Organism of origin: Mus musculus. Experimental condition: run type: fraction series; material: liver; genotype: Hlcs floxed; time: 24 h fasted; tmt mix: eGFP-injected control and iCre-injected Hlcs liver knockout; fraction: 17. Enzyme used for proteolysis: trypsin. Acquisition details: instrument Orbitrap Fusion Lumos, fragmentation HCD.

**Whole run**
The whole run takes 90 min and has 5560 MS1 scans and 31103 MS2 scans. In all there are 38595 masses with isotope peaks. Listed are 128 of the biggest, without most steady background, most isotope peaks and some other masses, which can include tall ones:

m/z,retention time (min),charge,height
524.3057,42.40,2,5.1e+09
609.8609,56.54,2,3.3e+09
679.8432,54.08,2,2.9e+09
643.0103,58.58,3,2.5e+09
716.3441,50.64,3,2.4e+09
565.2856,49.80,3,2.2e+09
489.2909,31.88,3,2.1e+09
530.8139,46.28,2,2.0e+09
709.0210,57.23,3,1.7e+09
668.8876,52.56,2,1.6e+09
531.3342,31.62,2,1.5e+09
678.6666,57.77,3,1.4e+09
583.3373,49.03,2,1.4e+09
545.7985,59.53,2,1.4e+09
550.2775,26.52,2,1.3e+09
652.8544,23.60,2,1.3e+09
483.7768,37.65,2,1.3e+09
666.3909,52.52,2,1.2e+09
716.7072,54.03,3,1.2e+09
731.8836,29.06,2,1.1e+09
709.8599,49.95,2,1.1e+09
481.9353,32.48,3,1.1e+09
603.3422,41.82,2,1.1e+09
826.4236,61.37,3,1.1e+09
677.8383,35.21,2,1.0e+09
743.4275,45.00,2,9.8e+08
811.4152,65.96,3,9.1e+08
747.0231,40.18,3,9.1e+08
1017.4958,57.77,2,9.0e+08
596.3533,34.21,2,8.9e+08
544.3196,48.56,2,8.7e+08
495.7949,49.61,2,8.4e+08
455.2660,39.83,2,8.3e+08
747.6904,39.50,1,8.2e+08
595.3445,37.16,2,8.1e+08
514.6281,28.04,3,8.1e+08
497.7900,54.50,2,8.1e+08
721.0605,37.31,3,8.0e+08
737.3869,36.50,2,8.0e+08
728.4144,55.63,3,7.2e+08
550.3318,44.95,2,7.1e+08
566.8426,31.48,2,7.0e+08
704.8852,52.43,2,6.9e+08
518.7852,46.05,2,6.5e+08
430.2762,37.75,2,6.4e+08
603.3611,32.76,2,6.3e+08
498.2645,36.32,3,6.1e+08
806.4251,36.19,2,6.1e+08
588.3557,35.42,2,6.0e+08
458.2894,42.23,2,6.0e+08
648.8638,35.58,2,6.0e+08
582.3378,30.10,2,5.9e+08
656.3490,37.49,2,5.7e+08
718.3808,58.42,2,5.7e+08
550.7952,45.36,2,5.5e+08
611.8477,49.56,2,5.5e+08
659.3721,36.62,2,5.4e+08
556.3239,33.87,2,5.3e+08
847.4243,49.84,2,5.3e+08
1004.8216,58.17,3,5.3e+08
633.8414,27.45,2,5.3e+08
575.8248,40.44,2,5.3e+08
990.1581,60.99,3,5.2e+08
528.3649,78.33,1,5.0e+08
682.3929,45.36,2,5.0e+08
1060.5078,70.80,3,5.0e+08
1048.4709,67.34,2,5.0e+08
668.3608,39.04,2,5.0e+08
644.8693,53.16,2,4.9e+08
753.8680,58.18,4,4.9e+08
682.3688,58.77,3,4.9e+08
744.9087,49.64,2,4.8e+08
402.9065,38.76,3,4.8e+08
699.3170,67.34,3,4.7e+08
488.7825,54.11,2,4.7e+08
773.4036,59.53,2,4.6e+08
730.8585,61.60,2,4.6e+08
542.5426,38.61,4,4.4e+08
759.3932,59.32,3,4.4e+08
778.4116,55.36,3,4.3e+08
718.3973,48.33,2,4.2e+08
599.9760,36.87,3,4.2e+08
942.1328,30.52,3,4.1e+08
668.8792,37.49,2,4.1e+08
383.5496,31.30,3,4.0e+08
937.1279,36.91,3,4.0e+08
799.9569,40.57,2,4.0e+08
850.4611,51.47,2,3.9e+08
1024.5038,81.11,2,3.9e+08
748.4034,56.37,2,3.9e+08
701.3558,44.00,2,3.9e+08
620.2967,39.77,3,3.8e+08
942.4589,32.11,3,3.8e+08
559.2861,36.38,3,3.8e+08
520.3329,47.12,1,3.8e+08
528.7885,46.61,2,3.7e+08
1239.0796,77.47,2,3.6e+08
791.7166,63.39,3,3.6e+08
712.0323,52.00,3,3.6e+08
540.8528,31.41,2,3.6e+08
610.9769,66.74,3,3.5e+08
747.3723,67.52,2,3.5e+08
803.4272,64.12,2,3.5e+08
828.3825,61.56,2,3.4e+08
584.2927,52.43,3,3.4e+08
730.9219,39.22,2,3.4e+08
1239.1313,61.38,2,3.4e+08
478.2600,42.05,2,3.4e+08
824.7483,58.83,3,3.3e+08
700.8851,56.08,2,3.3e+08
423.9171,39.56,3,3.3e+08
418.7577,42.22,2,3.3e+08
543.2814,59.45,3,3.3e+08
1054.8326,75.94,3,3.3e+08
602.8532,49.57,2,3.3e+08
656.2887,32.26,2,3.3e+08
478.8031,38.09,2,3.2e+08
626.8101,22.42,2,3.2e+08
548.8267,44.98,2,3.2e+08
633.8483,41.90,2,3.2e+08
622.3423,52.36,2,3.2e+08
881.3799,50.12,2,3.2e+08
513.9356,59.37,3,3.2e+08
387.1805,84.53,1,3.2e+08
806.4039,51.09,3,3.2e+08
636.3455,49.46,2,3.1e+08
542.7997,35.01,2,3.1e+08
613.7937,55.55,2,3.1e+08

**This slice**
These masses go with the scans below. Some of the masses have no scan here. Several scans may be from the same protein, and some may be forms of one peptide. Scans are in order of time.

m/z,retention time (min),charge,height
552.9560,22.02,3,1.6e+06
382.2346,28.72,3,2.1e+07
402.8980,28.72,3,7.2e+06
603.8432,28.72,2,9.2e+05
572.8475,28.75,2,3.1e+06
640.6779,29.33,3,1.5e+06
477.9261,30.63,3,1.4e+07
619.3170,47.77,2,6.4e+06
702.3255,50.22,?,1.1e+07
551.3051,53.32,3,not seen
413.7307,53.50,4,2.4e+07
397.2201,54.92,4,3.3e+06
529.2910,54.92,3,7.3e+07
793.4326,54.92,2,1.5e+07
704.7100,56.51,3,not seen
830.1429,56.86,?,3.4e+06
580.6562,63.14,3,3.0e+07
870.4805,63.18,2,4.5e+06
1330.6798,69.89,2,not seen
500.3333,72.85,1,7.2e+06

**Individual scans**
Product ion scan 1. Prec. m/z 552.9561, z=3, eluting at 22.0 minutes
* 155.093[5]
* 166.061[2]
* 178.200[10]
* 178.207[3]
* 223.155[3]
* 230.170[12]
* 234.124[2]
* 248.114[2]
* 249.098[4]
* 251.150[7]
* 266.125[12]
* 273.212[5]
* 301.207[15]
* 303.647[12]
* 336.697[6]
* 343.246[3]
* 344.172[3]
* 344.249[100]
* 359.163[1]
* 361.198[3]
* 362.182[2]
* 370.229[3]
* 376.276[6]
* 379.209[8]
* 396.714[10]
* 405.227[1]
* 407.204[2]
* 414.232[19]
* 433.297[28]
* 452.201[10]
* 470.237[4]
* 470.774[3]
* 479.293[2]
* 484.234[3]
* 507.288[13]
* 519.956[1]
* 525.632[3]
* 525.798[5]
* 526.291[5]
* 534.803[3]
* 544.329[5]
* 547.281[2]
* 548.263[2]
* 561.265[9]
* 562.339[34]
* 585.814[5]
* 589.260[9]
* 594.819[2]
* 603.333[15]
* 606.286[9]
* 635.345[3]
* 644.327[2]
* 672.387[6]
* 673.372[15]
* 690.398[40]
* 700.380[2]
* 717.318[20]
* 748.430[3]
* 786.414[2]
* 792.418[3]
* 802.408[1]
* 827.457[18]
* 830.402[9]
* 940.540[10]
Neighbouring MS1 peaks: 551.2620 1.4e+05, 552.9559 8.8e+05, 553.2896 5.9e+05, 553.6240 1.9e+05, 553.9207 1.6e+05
Peak identities:
223.155 → internal LH-CO
230.170 → whole tag
251.150 → internal LH
266.125 → internal HQ
273.212 → a1
301.207 → b1
336.697 → y4-H2O(2+)
359.163 → b4(2+)
376.276 → y1
379.209 → internal HQL
405.227 → y5-H2O(2+)
414.232 → y5(2+)
433.297 → y2
452.201 → b2
470.774 → y6(2+)
484.234 → b6(2+)
525.798 → y7-H2O(2+)
526.291 → y7-NH3(2+)
534.803 → y7(2+)
544.329 → y3-H2O
547.281 → parent-NH3(3+)
548.263 → b7(2+)
561.265 → a3
562.339 → y3
589.260 → b3
594.819 → y8-NH3(2+)
603.333 → y8(2+)
672.387 → y4-H2O
673.372 → y4-NH3
690.398 → y4
717.318 → b4
802.408 → a5
827.457 → y5
830.402 → b5
940.540 → y6
Sequences that fit: {"(+229.16)-AC(+47.98)HQLHQEGK(+229.16)": "90%"}
From: Aflatoxin B1 aldehyde reductase member 2 (Akr7a2, Q8CG76)

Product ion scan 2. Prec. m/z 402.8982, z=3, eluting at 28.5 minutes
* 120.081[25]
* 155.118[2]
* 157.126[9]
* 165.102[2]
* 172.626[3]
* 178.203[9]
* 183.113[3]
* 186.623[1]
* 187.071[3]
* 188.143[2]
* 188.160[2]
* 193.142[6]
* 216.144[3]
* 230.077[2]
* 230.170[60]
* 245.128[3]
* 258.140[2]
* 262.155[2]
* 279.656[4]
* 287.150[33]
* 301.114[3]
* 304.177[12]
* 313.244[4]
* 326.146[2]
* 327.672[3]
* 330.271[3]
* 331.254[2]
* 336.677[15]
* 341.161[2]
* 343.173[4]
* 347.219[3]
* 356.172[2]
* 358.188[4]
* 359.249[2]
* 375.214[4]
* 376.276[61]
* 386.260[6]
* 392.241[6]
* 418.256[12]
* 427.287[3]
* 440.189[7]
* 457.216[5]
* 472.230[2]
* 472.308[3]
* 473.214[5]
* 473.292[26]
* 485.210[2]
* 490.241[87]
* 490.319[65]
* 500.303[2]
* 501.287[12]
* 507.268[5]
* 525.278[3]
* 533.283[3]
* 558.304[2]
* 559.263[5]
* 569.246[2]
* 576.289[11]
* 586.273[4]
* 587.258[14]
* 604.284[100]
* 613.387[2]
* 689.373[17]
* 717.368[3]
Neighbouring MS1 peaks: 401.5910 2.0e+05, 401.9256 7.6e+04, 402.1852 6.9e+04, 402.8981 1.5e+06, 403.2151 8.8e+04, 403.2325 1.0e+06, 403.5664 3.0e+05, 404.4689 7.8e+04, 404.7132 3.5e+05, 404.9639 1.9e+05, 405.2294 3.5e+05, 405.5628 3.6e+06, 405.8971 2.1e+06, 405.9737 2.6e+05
Peak identities:
120.081 → imm F
187.071 → internal AD
230.077 → internal DN
230.170 → whole tag
287.150 → b2-NH3
301.114 → internal ADN
304.177 → b2
343.173 → internal RAD
347.219 → a3
358.188 → b3-NH3
359.249 → y1-NH3
375.214 → b3
376.276 → y1
457.216 → internal RADN
472.230 → b4-H2O
472.308 → y2-H2O
473.214 → b4-NH3
473.292 → y2-NH3
490.241 → b4
490.319 → y2
576.289 → a5
586.273 → b5-H2O
587.258 → b5-NH3
604.284 → b5
689.373 → a6
717.368 → b6
Sequences that fit: {"FRADNLNK(+229.16)": "99%"}
From: Serine--tRNA ligase, cytoplasmic (Sars1, P26638)

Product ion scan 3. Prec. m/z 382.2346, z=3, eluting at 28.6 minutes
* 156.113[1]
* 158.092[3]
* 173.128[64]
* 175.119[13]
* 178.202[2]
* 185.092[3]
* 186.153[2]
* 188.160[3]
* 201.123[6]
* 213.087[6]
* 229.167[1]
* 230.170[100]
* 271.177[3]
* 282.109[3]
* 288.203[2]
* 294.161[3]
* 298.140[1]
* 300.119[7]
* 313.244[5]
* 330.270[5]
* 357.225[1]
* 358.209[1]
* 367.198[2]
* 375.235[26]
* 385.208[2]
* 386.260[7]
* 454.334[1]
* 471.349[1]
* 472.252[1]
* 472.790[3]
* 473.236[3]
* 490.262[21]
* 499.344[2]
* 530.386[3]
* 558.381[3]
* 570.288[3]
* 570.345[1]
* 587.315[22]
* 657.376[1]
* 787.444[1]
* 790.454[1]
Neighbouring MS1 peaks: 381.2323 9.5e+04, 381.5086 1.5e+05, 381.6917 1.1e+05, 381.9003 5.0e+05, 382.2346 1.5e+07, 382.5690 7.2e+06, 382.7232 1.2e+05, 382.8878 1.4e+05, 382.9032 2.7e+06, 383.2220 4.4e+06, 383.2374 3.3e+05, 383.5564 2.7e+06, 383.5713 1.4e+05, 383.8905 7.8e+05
Peak identities:
158.092 → y1-NH3
173.128 → a2
175.119 → y1
185.092 → internal PD-CO
201.123 → b2
213.087 → internal PD
230.170 → whole tag
271.177 → y2-NH3
282.109 → internal PDS-H2O
288.203 → y2
294.161 → y5(2+)
300.119 → internal PDS
357.225 → y3-H2O
358.209 → y3-NH3
375.235 → y3
471.349 → internal LK(+229.16)
472.252 → y4-H2O
472.790 → y6(2+)
473.236 → y4-NH3
490.262 → y4
530.386 → a3
558.381 → b3
570.288 → y5-NH3
570.345 → internal K(+229.16)PD
587.315 → y5
657.376 → internal K(+229.16)PDS
Sequences that fit: {"SLK(+229.16)PDSIR": "99%"}
From: Aflatoxin B1 aldehyde reductase member 2 (Akr7a2, Q8CG76)

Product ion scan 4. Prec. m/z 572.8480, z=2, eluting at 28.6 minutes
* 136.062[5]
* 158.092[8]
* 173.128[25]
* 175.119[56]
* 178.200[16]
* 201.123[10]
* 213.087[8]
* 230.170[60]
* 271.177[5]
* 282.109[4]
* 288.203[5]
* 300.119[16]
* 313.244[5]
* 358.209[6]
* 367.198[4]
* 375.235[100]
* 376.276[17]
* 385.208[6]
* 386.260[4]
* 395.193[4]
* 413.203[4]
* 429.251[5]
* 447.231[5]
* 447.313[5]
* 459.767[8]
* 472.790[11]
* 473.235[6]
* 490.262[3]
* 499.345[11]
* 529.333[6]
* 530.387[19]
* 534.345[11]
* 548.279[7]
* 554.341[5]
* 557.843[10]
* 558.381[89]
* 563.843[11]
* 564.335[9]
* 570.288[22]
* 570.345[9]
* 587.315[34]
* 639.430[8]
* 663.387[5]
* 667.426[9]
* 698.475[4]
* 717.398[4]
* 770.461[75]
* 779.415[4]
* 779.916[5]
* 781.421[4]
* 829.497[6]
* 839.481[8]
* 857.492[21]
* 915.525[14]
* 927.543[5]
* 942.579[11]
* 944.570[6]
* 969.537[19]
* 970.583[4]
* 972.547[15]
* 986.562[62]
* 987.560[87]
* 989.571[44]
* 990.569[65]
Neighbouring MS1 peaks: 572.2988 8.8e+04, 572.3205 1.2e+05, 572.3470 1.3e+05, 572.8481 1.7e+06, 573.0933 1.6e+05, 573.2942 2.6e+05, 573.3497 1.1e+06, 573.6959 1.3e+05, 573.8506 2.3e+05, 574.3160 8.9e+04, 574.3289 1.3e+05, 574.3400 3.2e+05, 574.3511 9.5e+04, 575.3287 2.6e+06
The same neutral mass as scan 3, at another charge and at about the same time. Recurring here: scan 3's b2, b3, y1, y2, y3, y4, y5 and y6(2+).
Peak identities:
158.092 → y1-NH3
173.128 → a2
175.119 → y1
201.123 → b2
213.087 → internal PD
230.170 → whole tag
271.177 → y2-NH3
282.109 → internal PDS-H2O
288.203 → y2
300.119 → internal PDS
358.209 → y3-NH3
375.235 → y3
413.203 → internal PDSI
429.251 → b6(2+)
472.790 → y6(2+)
473.235 → y4-NH3
490.262 → y4
529.333 → y7(2+)
530.387 → a3
558.381 → b3
563.843 → parent-H2O(2+)
564.335 → parent-NH3(2+)
570.288 → y5-NH3
570.345 → internal K(+229.16)PD
587.315 → y5
770.461 → b5
829.497 → a6
839.481 → b6-H2O
857.492 → b6
927.543 → y6-NH3
942.579 → a7
944.570 → y6
970.583 → b7
Sequences that fit: {"SLK(+229.16)PDSIR": "99%"}
From: Aflatoxin B1 aldehyde reductase member 2 (Akr7a2, Q8CG76)

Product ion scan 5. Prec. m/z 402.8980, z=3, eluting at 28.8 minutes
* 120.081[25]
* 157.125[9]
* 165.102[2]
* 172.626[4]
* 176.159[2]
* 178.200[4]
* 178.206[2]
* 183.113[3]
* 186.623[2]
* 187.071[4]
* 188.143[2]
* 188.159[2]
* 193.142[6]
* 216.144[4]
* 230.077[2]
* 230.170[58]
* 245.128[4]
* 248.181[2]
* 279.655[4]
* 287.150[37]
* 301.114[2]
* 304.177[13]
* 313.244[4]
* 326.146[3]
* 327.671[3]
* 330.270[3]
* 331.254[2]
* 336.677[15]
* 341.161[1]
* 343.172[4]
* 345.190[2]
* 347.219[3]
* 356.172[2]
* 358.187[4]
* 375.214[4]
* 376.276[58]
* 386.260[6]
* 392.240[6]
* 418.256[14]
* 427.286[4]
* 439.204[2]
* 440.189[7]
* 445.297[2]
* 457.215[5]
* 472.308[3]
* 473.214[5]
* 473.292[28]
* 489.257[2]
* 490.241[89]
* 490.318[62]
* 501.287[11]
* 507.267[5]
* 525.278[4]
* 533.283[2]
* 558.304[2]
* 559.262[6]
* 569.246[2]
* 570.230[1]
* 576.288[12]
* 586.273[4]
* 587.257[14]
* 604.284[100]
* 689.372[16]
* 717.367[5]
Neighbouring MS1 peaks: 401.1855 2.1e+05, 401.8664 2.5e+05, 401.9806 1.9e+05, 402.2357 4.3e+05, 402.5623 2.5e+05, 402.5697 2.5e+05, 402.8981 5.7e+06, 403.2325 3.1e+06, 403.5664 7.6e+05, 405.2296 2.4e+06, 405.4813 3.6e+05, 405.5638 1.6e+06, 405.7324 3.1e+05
Same precursor as scan 2 and at about the same time. Shared peaks include scan 2's b2, b3, b4, b5, b6, y1 and y2.
Peak identities:
120.081 → imm F
187.071 → internal AD
230.077 → internal DN
230.170 → whole tag
287.150 → b2-NH3
301.114 → internal ADN
304.177 → b2
343.172 → internal RAD
347.219 → a3
358.187 → b3-NH3
375.214 → b3
376.276 → y1
457.215 → internal RADN
472.308 → y2-H2O
473.214 → b4-NH3
473.292 → y2-NH3
490.241 → b4
490.318 → y2
576.288 → a5
586.273 → b5-H2O
587.257 → b5-NH3
604.284 → b5
689.372 → a6
717.367 → b6
Sequences that fit: {"FRADNLNK(+229.16)": "99%"}
From: Serine--tRNA ligase, cytoplasmic (Sars1, P26638)

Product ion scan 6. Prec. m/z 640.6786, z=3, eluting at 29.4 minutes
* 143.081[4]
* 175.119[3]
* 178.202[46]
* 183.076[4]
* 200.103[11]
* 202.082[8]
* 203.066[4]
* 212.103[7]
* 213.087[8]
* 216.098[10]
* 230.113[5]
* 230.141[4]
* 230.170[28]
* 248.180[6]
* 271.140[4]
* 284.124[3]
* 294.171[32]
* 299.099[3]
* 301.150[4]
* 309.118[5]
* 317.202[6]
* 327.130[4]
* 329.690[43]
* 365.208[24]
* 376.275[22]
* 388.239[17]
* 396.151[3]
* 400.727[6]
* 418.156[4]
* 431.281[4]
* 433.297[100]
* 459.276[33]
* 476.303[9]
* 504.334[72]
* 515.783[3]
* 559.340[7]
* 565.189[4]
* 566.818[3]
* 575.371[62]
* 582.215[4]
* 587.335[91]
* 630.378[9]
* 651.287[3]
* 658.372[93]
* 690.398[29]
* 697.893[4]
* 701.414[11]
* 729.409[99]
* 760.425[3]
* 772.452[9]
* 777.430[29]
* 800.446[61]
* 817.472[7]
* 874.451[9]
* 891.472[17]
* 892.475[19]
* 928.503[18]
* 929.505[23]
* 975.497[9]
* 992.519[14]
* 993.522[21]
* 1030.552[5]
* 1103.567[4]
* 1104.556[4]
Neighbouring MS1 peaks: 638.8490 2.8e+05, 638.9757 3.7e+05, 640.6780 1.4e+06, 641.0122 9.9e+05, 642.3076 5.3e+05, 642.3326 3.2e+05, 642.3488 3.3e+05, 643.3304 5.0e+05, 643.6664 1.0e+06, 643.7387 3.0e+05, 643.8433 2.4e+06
Peak identities:
143.081 → internal AA
200.103 → internal AQ
202.082 → internal NS
203.066 → internal SN(+0.98)
212.103 → internal QT-H2O
216.098 → internal TN
230.113 → internal QT
230.170 → whole tag
271.140 → internal AAQ
301.150 → internal AQT
317.202 → b1
376.275 → y1
388.239 → b2
418.156 → internal TNSN(+0.98)
431.281 → a3
433.297 → y2
459.276 → b3
504.334 → y3
559.340 → a4
575.371 → y4
587.335 → b4
630.378 → a5
658.372 → b5
690.398 → y5
701.414 → a6
729.409 → b6
772.452 → a7
777.430 → y6
800.446 → b7
874.451 → y7-NH3
891.472 → y7
892.475 → y7 iso1
928.503 → b8
975.497 → y8-NH3
992.519 → y8
Sequences that fit: {"(+229.16)-SAAQAAAQTNSN(+0.98)AAGK(+229.16)": "99%"}
From: SERPINE1 mRNA-binding protein 1 (Serbp1, Q9CY58)

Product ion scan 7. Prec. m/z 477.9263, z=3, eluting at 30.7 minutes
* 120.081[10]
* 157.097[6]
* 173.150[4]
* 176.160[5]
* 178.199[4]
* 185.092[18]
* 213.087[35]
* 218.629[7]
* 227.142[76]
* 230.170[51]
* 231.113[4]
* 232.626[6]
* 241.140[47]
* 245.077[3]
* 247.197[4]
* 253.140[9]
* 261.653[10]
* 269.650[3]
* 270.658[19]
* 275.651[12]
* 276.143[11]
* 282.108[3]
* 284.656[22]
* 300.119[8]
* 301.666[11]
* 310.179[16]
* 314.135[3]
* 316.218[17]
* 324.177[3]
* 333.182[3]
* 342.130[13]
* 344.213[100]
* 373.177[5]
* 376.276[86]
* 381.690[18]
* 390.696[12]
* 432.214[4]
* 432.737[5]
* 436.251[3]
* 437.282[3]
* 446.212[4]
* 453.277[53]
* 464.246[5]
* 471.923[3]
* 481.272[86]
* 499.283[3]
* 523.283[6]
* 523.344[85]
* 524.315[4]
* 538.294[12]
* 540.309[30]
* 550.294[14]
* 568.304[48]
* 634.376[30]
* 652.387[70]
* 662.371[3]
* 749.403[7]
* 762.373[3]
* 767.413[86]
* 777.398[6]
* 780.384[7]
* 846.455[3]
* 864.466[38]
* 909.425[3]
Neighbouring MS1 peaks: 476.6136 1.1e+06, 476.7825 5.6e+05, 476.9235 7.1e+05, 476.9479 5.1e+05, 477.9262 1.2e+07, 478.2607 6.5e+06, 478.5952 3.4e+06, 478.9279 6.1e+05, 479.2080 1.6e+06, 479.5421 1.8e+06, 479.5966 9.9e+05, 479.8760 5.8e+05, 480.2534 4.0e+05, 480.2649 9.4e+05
Peak identities:
120.081 → imm F
157.097 → internal SP-CO
185.092 → internal SP
213.087 → internal PD
230.170 → whole tag
232.626 → b2-NH3(2+)
241.140 → b2(2+)
245.077 → internal DE
275.651 → b3-H2O(2+)
276.143 → b3-NH3(2+)
282.108 → internal SPD-H2O
284.656 → b3(2+)
300.119 → internal SPD
316.218 → a1
324.177 → b4-H2O(2+)
333.182 → b4(2+)
342.130 → internal PDE
344.213 → b1
376.276 → y1
381.690 → b5-H2O(2+)
390.696 → b5(2+)
432.737 → y5(2+)
446.212 → b6-H2O(2+)
453.277 → a2
464.246 → b2-NH3
471.923 → parent-H2O(3+)
481.272 → b2
523.344 → y2
540.309 → a3
550.294 → b3-H2O
568.304 → b3
634.376 → y3-H2O
652.387 → y3
749.403 → y4-H2O
762.373 → b5-H2O
767.413 → y4
780.384 → b5
846.455 → y5-H2O
864.466 → y5
909.425 → b6
Sequences that fit: {"(+229.16)-NHSPDEFK(+229.16)": "99%"}
From: Enoyl-[acyl-carrier-protein] reductase, mitochondrial (Mecr, Q9DCS3)

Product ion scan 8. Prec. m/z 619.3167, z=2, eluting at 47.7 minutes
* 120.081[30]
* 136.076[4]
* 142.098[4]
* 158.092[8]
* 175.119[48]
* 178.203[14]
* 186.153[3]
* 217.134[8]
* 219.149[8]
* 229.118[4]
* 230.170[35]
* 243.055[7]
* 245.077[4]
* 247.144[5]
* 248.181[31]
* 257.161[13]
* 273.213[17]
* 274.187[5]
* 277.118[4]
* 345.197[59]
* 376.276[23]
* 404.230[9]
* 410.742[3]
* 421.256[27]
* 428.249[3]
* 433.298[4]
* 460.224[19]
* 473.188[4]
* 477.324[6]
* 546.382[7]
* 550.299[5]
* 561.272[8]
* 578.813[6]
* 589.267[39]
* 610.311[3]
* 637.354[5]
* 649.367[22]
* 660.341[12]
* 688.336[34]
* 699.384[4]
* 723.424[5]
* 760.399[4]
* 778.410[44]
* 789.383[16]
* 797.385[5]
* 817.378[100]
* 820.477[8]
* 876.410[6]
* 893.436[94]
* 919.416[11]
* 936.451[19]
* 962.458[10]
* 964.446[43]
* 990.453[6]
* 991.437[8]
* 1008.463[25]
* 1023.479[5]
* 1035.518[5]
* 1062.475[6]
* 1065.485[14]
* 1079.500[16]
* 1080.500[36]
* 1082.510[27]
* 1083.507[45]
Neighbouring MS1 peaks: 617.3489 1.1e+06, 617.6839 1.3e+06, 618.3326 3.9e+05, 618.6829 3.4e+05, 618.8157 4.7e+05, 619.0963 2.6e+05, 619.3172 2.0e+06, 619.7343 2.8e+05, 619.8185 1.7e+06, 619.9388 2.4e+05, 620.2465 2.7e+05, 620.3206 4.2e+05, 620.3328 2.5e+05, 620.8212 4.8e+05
Peak identities:
120.081 → imm F
158.092 → y1-NH3
175.119 → y1
219.149 → internal FV-CO
229.118 → internal EV
230.170 → whole tag
245.077 → internal DE
247.144 → internal FV
257.161 → y2-NH3
274.187 → y2
277.118 → internal EF
345.197 → b1
404.230 → y3-NH3
421.256 → y3
460.224 → b2
473.188 → internal DEVE
550.299 → y4
561.272 → a3
589.267 → b3
610.311 → parent-H2O(2+)
649.367 → y5
660.341 → a4
688.336 → b4
760.399 → y6-H2O
778.410 → y6
789.383 → a5
817.378 → b5
876.410 → y7-NH3
893.436 → y7
936.451 → a6
964.446 → b6
Sequences that fit: {"(+229.16)-N(+0.98)DEVEFVR": "99%"}
From: Uricase (Uox, P25688)

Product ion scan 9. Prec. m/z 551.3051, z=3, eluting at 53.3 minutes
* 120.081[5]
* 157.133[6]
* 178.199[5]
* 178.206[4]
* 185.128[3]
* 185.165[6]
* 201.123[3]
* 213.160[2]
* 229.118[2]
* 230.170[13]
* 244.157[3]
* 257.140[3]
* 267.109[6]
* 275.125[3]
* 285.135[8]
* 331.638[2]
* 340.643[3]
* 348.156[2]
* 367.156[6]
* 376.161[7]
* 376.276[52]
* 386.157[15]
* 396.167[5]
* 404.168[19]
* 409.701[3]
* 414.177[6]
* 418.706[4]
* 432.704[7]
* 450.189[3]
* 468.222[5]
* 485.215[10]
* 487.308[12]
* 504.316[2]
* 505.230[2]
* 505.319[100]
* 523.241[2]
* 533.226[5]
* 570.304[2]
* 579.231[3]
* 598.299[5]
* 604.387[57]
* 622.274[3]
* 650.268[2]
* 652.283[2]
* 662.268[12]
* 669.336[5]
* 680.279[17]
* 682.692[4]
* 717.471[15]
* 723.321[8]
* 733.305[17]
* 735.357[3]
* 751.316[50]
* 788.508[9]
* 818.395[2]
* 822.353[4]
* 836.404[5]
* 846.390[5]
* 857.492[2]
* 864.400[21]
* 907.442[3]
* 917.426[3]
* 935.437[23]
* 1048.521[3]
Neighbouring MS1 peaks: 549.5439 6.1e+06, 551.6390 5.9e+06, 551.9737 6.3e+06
Peak identities:
120.081 → imm F
157.133 → internal AI-CO
185.128 → internal AI
185.165 → internal LV-CO
201.123 → internal VE-CO
213.160 → internal LV
229.118 → internal VE
230.170 → whole tag
244.157 → y2-H2O(2+)
257.140 → internal HF-CO
267.109 → b2
275.125 → internal HH
285.135 → internal HF
331.638 → b5-H2O(2+)
340.643 → b5(2+)
348.156 → internal FEA
367.156 → b6-H2O(2+)
376.161 → b6(2+)
376.276 → y1
386.157 → b3-H2O
396.167 → internal HFE-H2O
404.168 → b3
414.177 → internal HFE
432.704 → b7(2+)
468.222 → b8(2+)
485.215 → internal HFEA
487.308 → y2-H2O
505.319 → y2
533.226 → b4-H2O
604.387 → y3
652.283 → a5
662.268 → b5-H2O
680.279 → b5
717.471 → y4
723.321 → a6
733.305 → b6-H2O
751.316 → b6
788.508 → y5
836.404 → a7
846.390 → b7-H2O
864.400 → b7
907.442 → a8
917.426 → b8-H2O
935.437 → b8
1048.521 → b9
Sequences that fit: {"EHHFEAIALVEK(+229.16)": "99%"}
From: Aflatoxin B1 aldehyde reductase member 2 (Akr7a2, Q8CG76)

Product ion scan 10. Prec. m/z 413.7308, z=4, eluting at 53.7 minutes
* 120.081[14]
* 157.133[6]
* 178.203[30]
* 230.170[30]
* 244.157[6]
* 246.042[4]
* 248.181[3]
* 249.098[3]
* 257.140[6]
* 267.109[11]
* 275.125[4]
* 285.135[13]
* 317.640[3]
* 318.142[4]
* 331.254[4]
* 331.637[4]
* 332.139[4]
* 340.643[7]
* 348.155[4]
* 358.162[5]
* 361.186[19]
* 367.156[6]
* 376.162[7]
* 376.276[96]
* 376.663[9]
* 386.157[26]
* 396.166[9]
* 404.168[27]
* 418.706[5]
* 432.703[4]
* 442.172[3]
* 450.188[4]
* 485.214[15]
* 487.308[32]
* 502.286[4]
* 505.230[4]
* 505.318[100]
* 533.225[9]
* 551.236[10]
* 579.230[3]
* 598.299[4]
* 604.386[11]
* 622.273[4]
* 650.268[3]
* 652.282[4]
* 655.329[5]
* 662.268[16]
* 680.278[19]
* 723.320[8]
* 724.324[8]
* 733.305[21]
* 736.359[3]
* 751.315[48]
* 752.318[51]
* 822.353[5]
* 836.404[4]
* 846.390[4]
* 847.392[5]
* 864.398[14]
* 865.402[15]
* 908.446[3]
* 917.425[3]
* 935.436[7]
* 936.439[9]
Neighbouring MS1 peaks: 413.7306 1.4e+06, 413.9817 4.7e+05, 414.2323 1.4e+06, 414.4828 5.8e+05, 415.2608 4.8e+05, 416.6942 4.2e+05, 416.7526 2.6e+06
Same neutral mass as scan 9, at another charge and at about the same time. The peaks in common include scan 9's b6, b6(2+), b7, b7(2+), b8, y1, y2 and y3.
Peak identities:
120.081 → imm F
230.170 → whole tag
244.157 → y2-H2O(2+)
249.098 → b2-H2O
257.140 → internal HF-CO
267.109 → b2
275.125 → internal HH
285.135 → internal HF
331.637 → b5-H2O(2+)
340.643 → b5(2+)
348.155 → internal FEA
367.156 → b6-H2O(2+)
376.162 → b6(2+)
376.276 → y1
386.157 → b3-H2O
404.168 → b3
432.703 → b7(2+)
485.214 → internal HFEA
487.308 → y2-H2O
505.318 → y2
533.225 → b4-H2O
551.236 → b4
604.386 → y3
652.282 → a5
662.268 → b5-H2O
680.278 → b5
723.320 → a6
733.305 → b6-H2O
751.315 → b6
836.404 → a7
846.390 → b7-H2O
864.398 → b7
865.402 → b7 iso1
917.425 → b8-H2O
935.436 → b8
Sequences that fit: {"EHHFEAIALVEK(+229.16)": "99%"}
From: Aflatoxin B1 aldehyde reductase member 2 (Akr7a2, Q8CG76)

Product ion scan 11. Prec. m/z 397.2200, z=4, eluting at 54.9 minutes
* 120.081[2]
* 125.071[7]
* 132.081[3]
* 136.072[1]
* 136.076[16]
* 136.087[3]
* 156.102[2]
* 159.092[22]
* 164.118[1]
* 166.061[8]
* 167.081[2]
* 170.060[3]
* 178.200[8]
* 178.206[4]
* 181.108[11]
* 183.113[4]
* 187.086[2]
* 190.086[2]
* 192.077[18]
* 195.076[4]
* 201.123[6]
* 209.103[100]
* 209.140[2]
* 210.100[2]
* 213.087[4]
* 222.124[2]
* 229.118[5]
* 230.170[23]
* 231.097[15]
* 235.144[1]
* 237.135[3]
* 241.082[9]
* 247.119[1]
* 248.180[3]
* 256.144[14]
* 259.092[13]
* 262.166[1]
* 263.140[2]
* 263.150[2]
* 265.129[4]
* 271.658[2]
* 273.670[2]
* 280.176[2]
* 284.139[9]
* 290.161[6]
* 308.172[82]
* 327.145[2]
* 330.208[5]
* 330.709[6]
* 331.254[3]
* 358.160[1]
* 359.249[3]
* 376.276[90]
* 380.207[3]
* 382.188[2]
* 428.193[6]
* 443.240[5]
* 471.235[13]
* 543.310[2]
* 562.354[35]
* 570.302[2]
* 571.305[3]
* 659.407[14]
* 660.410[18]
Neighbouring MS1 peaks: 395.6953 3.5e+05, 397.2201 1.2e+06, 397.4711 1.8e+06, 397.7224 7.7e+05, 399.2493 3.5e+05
Peak identities:
136.076 → imm Y
159.092 → imm W
181.108 → a2
201.123 → internal VE-CO
209.103 → b2
209.140 → internal HV-CO
229.118 → internal VE
230.170 → whole tag
231.097 → internal EE-CO
235.144 → internal VY-CO
237.135 → internal HV
241.082 → internal EE-H2O
256.144 → internal PW-CO
259.092 → internal EE
263.140 → internal VY
280.176 → a3
284.139 → internal PW
290.161 → b3-H2O
308.172 → b3
330.208 → y3(2+)
358.160 → internal VEE
359.249 → y1-NH3
376.276 → y1
443.240 → a4
471.235 → b4
562.354 → y2
570.302 → b5
659.407 → y3
Sequences that fit: {"AHVYVEEVPWK(+229.16)": "99%"}
From: Uricase (Uox, P25688)

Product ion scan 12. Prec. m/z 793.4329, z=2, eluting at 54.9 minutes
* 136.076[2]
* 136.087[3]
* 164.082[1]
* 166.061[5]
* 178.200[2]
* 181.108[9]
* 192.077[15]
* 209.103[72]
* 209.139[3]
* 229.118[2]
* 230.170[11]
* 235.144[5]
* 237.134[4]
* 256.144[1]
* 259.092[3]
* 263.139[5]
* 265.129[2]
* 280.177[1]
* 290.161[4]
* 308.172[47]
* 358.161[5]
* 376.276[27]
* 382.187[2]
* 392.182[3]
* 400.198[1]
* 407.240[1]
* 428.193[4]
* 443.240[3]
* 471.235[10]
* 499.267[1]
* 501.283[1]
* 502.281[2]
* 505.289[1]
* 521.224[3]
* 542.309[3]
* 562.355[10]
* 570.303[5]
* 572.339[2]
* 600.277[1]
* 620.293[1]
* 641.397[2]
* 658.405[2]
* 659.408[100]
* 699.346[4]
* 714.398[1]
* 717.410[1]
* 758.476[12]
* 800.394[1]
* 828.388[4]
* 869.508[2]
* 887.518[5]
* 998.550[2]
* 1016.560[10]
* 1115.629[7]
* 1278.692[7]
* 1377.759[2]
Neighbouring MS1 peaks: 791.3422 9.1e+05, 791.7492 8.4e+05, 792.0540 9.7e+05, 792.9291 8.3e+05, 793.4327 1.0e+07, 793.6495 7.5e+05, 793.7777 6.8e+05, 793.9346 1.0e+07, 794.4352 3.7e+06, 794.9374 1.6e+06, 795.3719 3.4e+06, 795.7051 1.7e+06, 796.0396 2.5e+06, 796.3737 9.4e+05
The same neutral mass as scan 11, at another charge and at about the same time. The peaks in common include that scan's b2, b3, b4, b5, y1, y2 and y3.
Peak identities:
136.076 → imm Y
181.108 → a2
209.103 → b2
209.139 → internal HV-CO
229.118 → internal VE
230.170 → whole tag
235.144 → internal VY-CO
237.134 → internal HV
259.092 → internal EE
263.139 → internal VY
280.177 → a3
290.161 → b3-H2O
308.172 → b3
358.161 → internal VEE
376.276 → y1
392.182 → internal YVE
400.198 → internal HVY
443.240 → a4
471.235 → b4
499.267 → internal HVYV
521.224 → internal YVEE
542.309 → a5
562.355 → y2
570.303 → b5
641.397 → y3-H2O
659.408 → y3
699.346 → b6
758.476 → y4
800.394 → a7
828.388 → b7
869.508 → y5-H2O
887.518 → y5
998.550 → y6-H2O
1016.560 → y6
1115.629 → y7
1278.692 → y8
1377.759 → y9
Sequences that fit: {"AHVYVEEVPWK(+229.16)": "99%"}
From: Uricase (Uox, P25688)

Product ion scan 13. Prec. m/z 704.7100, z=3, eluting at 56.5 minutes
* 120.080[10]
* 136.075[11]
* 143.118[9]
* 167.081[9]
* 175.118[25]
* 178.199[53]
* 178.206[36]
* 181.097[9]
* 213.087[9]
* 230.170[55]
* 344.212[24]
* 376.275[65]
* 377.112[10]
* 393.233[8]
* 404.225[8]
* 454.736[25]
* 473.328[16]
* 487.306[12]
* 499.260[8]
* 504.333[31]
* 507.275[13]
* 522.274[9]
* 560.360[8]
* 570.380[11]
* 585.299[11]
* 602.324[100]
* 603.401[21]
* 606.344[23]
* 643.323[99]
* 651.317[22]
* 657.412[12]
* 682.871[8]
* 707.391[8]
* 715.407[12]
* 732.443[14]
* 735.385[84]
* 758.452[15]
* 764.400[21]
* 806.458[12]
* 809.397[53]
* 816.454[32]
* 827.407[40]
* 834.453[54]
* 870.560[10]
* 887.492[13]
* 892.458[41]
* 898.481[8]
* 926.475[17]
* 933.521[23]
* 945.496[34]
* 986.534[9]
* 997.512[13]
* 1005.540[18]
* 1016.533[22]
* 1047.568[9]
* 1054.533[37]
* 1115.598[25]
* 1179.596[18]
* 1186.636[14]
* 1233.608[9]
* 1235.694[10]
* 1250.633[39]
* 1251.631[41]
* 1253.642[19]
Peak identities:
175.118 → y1
230.170 → whole tag
344.212 → b1
404.225 → y4
585.299 → y6-NH3
602.324 → y6
643.323 → b4
715.407 → y7
809.397 → b6-H2O
816.454 → y8
827.407 → b6
898.481 → a7
926.475 → b7
945.496 → y9
997.512 → b8
1054.533 → b9
1115.598 → y11
1186.636 → y12
Sequences that fit: {"(+229.16)-NPSDPSVAGLETIPTATGR": "99%"}
From: Delta(14)-sterol reductase TM7SF2 (Tm7sf2, Q71KT5)

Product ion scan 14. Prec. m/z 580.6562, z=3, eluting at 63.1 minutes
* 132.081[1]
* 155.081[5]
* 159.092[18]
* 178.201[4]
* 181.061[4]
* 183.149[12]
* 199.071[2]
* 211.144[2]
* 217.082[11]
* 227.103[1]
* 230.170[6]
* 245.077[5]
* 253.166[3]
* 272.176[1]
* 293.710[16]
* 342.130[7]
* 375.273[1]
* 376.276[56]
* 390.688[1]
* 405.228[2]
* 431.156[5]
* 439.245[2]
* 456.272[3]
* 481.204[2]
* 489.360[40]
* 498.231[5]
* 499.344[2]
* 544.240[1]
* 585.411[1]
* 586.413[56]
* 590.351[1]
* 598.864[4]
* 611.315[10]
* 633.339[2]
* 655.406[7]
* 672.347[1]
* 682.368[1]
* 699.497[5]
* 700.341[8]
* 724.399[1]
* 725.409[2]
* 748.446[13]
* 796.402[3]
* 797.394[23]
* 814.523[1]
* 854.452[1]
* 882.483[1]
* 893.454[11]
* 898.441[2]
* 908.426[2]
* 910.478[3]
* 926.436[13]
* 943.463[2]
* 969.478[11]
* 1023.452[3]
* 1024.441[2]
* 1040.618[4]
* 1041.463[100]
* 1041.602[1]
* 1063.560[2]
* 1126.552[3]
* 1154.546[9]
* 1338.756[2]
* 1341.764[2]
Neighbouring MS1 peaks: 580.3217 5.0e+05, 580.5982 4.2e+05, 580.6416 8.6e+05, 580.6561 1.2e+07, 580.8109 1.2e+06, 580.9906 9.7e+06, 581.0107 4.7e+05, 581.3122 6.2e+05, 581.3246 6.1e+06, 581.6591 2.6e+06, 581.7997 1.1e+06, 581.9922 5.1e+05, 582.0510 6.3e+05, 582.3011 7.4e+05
Peak identities:
159.092 → imm W
183.149 → internal LP-CO
211.144 → internal LP
217.082 → a2
227.103 → internal PE
230.170 → whole tag
245.077 → b2
293.710 → y3(2+)
342.130 → internal PED
376.276 → y1
390.688 → b6-NH3(2+)
431.156 → b3
456.272 → internal WLR
489.360 → y2
498.231 → internal RPED
544.240 → b4
586.413 → y3
590.351 → y8-NH3(2+)
598.864 → y8(2+)
655.406 → y9(2+)
672.347 → a5
699.497 → y4
700.341 → b5
748.446 → y10(2+)
797.394 → b6
814.523 → y5
898.441 → a7
908.426 → b7-H2O
926.436 → b7
1023.452 → b8-H2O
1024.441 → b8-NH3
1040.618 → y7
1041.463 → b8
1126.552 → a9
1154.546 → b9
Sequences that fit: {"DEWLRPEDLPIK(+229.16)": "99%"}
From: Serine--tRNA ligase, cytoplasmic (Sars1, P26638)

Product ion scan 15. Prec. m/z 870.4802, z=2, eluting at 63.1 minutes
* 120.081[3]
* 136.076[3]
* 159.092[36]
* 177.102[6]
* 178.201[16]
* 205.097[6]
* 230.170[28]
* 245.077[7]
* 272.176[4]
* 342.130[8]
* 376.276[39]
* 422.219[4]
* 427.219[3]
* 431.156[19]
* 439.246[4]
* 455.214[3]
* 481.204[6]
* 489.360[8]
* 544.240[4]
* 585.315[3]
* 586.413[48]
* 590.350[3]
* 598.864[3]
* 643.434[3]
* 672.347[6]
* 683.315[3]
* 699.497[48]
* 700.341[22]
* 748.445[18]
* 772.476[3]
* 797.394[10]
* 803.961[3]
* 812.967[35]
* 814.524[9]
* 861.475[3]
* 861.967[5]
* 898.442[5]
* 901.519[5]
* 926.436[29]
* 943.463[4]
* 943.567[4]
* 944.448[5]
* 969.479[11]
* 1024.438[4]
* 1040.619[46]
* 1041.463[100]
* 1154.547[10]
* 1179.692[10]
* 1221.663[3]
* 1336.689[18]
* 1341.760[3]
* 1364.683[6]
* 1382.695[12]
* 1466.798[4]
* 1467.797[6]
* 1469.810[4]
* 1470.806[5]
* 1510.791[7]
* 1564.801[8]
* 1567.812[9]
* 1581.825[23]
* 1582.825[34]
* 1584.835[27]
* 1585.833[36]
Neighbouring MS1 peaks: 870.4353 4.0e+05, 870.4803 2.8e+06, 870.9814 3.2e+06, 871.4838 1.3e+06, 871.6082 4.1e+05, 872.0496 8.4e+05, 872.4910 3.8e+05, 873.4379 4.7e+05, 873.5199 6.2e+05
The same neutral mass as scan 14, in a different charge state and at about the same time. Recurring here: that scan's y1, y2, y3, y4, y5, y7, y8(2+) and y10(2+).
Peak identities:
159.092 → imm W
230.170 → whole tag
245.077 → b2
342.130 → internal PED
376.276 → y1
431.156 → b3
455.214 → b7-NH3(2+)
489.360 → y2
544.240 → b4
585.315 → internal EWLR
586.413 → y3
590.350 → y8-NH3(2+)
598.864 → y8(2+)
672.347 → a5
683.315 → b5-NH3
699.497 → y4
700.341 → b5
748.445 → y10(2+)
797.394 → b6
803.961 → y11-H2O(2+)
812.967 → y11(2+)
814.524 → y5
861.475 → parent-H2O(2+)
861.967 → parent-NH3(2+)
898.442 → a7
926.436 → b7
943.567 → y6
1024.438 → b8-NH3
1040.619 → y7
1041.463 → b8
1154.547 → b9
1179.692 → y8-NH3
1336.689 → a11
1364.683 → b11
Sequences that fit: {"DEWLRPEDLPIK(+229.16)": "99%"}
From: Serine--tRNA ligase, cytoplasmic (Sars1, P26638)

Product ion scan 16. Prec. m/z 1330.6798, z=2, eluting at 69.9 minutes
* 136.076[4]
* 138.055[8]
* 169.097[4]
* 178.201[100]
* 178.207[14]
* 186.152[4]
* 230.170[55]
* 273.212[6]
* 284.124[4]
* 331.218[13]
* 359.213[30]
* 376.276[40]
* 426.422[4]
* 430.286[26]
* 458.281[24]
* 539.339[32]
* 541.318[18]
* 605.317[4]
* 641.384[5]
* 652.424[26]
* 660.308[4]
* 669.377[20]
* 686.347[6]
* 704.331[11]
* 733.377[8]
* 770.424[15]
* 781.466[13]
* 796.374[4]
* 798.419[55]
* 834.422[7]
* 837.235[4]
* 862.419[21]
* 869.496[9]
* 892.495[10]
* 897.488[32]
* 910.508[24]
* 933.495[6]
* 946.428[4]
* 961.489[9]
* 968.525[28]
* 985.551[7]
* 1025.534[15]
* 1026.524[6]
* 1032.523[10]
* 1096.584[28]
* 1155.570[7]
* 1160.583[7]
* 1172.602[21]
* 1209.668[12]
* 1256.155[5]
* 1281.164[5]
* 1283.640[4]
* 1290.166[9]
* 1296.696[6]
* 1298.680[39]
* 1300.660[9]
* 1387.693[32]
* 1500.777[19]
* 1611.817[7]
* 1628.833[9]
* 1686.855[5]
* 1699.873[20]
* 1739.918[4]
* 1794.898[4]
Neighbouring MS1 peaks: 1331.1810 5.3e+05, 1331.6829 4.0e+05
Peak identities:
136.076 → imm Y
230.170 → whole tag
331.218 → a1
359.213 → b1
376.276 → y1
430.286 → a2
458.281 → b2
539.339 → y2
541.318 → b3-CH4SO
605.317 → b3
652.424 → y3
669.377 → b4-CH4SO
733.377 → b4
781.466 → y4
798.419 → b5-CH4SO
834.422 → a5
862.419 → b5
892.495 → y5-H2O
897.488 → b6-CH4SO
910.508 → y5
933.495 → a6
961.489 → b6
968.525 → b7-CH4SO
1025.534 → y6
1032.523 → b7
1096.584 → b8-CH4SO
1155.570 → y7-NH3
1160.583 → b8
1172.602 → y7
1209.668 → b9-CH4SO
1283.640 → y8-NH3
1296.696 → b10-CH4SO
1298.680 → parent-CH4SO(2+)
1300.660 → y8
1387.693 → y9
1500.777 → y10
1611.817 → y11-NH3
1628.833 → y11
1686.855 → b13-CH4SO
1699.873 → y12
Sequences that fit: {"(+229.16)-EVM(+15.99)QEVAQLSQFDEELYK(+229.16)": "99%"}
From: Serine--tRNA ligase, cytoplasmic (Sars1, P26638)

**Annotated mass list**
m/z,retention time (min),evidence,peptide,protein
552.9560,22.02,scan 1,(+229.16)-AC(+47.98)HQLHQEGK(+229.16),Akr7a2
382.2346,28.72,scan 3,SLK(+229.16)PDSIR,Akr7a2
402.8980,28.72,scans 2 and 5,FRADNLNK(+229.16),Sars1
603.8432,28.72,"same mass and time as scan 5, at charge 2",FRADNLNK(+229.16),Sars1
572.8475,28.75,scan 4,SLK(+229.16)PDSIR,Akr7a2
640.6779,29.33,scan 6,(+229.16)-SAAQAAAQTNSN(+0.98)AAGK(+229.16),Serbp1
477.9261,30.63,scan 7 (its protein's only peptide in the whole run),(+229.16)-NHSPDEFK(+229.16),Mecr (rests on one peptide)
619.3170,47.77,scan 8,(+229.16)-N(+0.98)DEVEFVR,Uox
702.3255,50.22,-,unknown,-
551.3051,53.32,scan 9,EHHFEAIALVEK(+229.16),Akr7a2
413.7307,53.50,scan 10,EHHFEAIALVEK(+229.16),Akr7a2
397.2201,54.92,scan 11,AHVYVEEVPWK(+229.16),Uox
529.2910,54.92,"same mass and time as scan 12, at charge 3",AHVYVEEVPWK(+229.16),Uox
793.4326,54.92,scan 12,AHVYVEEVPWK(+229.16),Uox
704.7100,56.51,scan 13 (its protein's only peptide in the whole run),(+229.16)-NPSDPSVAGLETIPTATGR,Tm7sf2 (rests on one peptide)
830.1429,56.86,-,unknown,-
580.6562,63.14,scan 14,DEWLRPEDLPIK(+229.16),Sars1
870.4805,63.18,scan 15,DEWLRPEDLPIK(+229.16),Sars1
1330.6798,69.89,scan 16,(+229.16)-EVM(+15.99)QEVAQLSQFDEELYK(+229.16),Sars1
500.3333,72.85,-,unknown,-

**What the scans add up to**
- Scans 1, 3, 4, 9 and 10: 3 peptides of Aflatoxin B1 aldehyde reductase member 2 (Akr7a2, Q8CG76). These scans cover residues 121-128, 163-172 and 275-286 of its 367 residues.
- Scans 2, 5, 14, 15 and 16: 3 peptides of Serine--tRNA ligase, cytoplasmic (Sars1, P26638). These scans cover residues 48-55, 232-249 and 282-293 of its 512 residues.
- Scans 8, 11 and 12: 2 peptides of Uricase (Uox, P25688). These scans cover residues 11-18 and 108-118 of its 303 residues.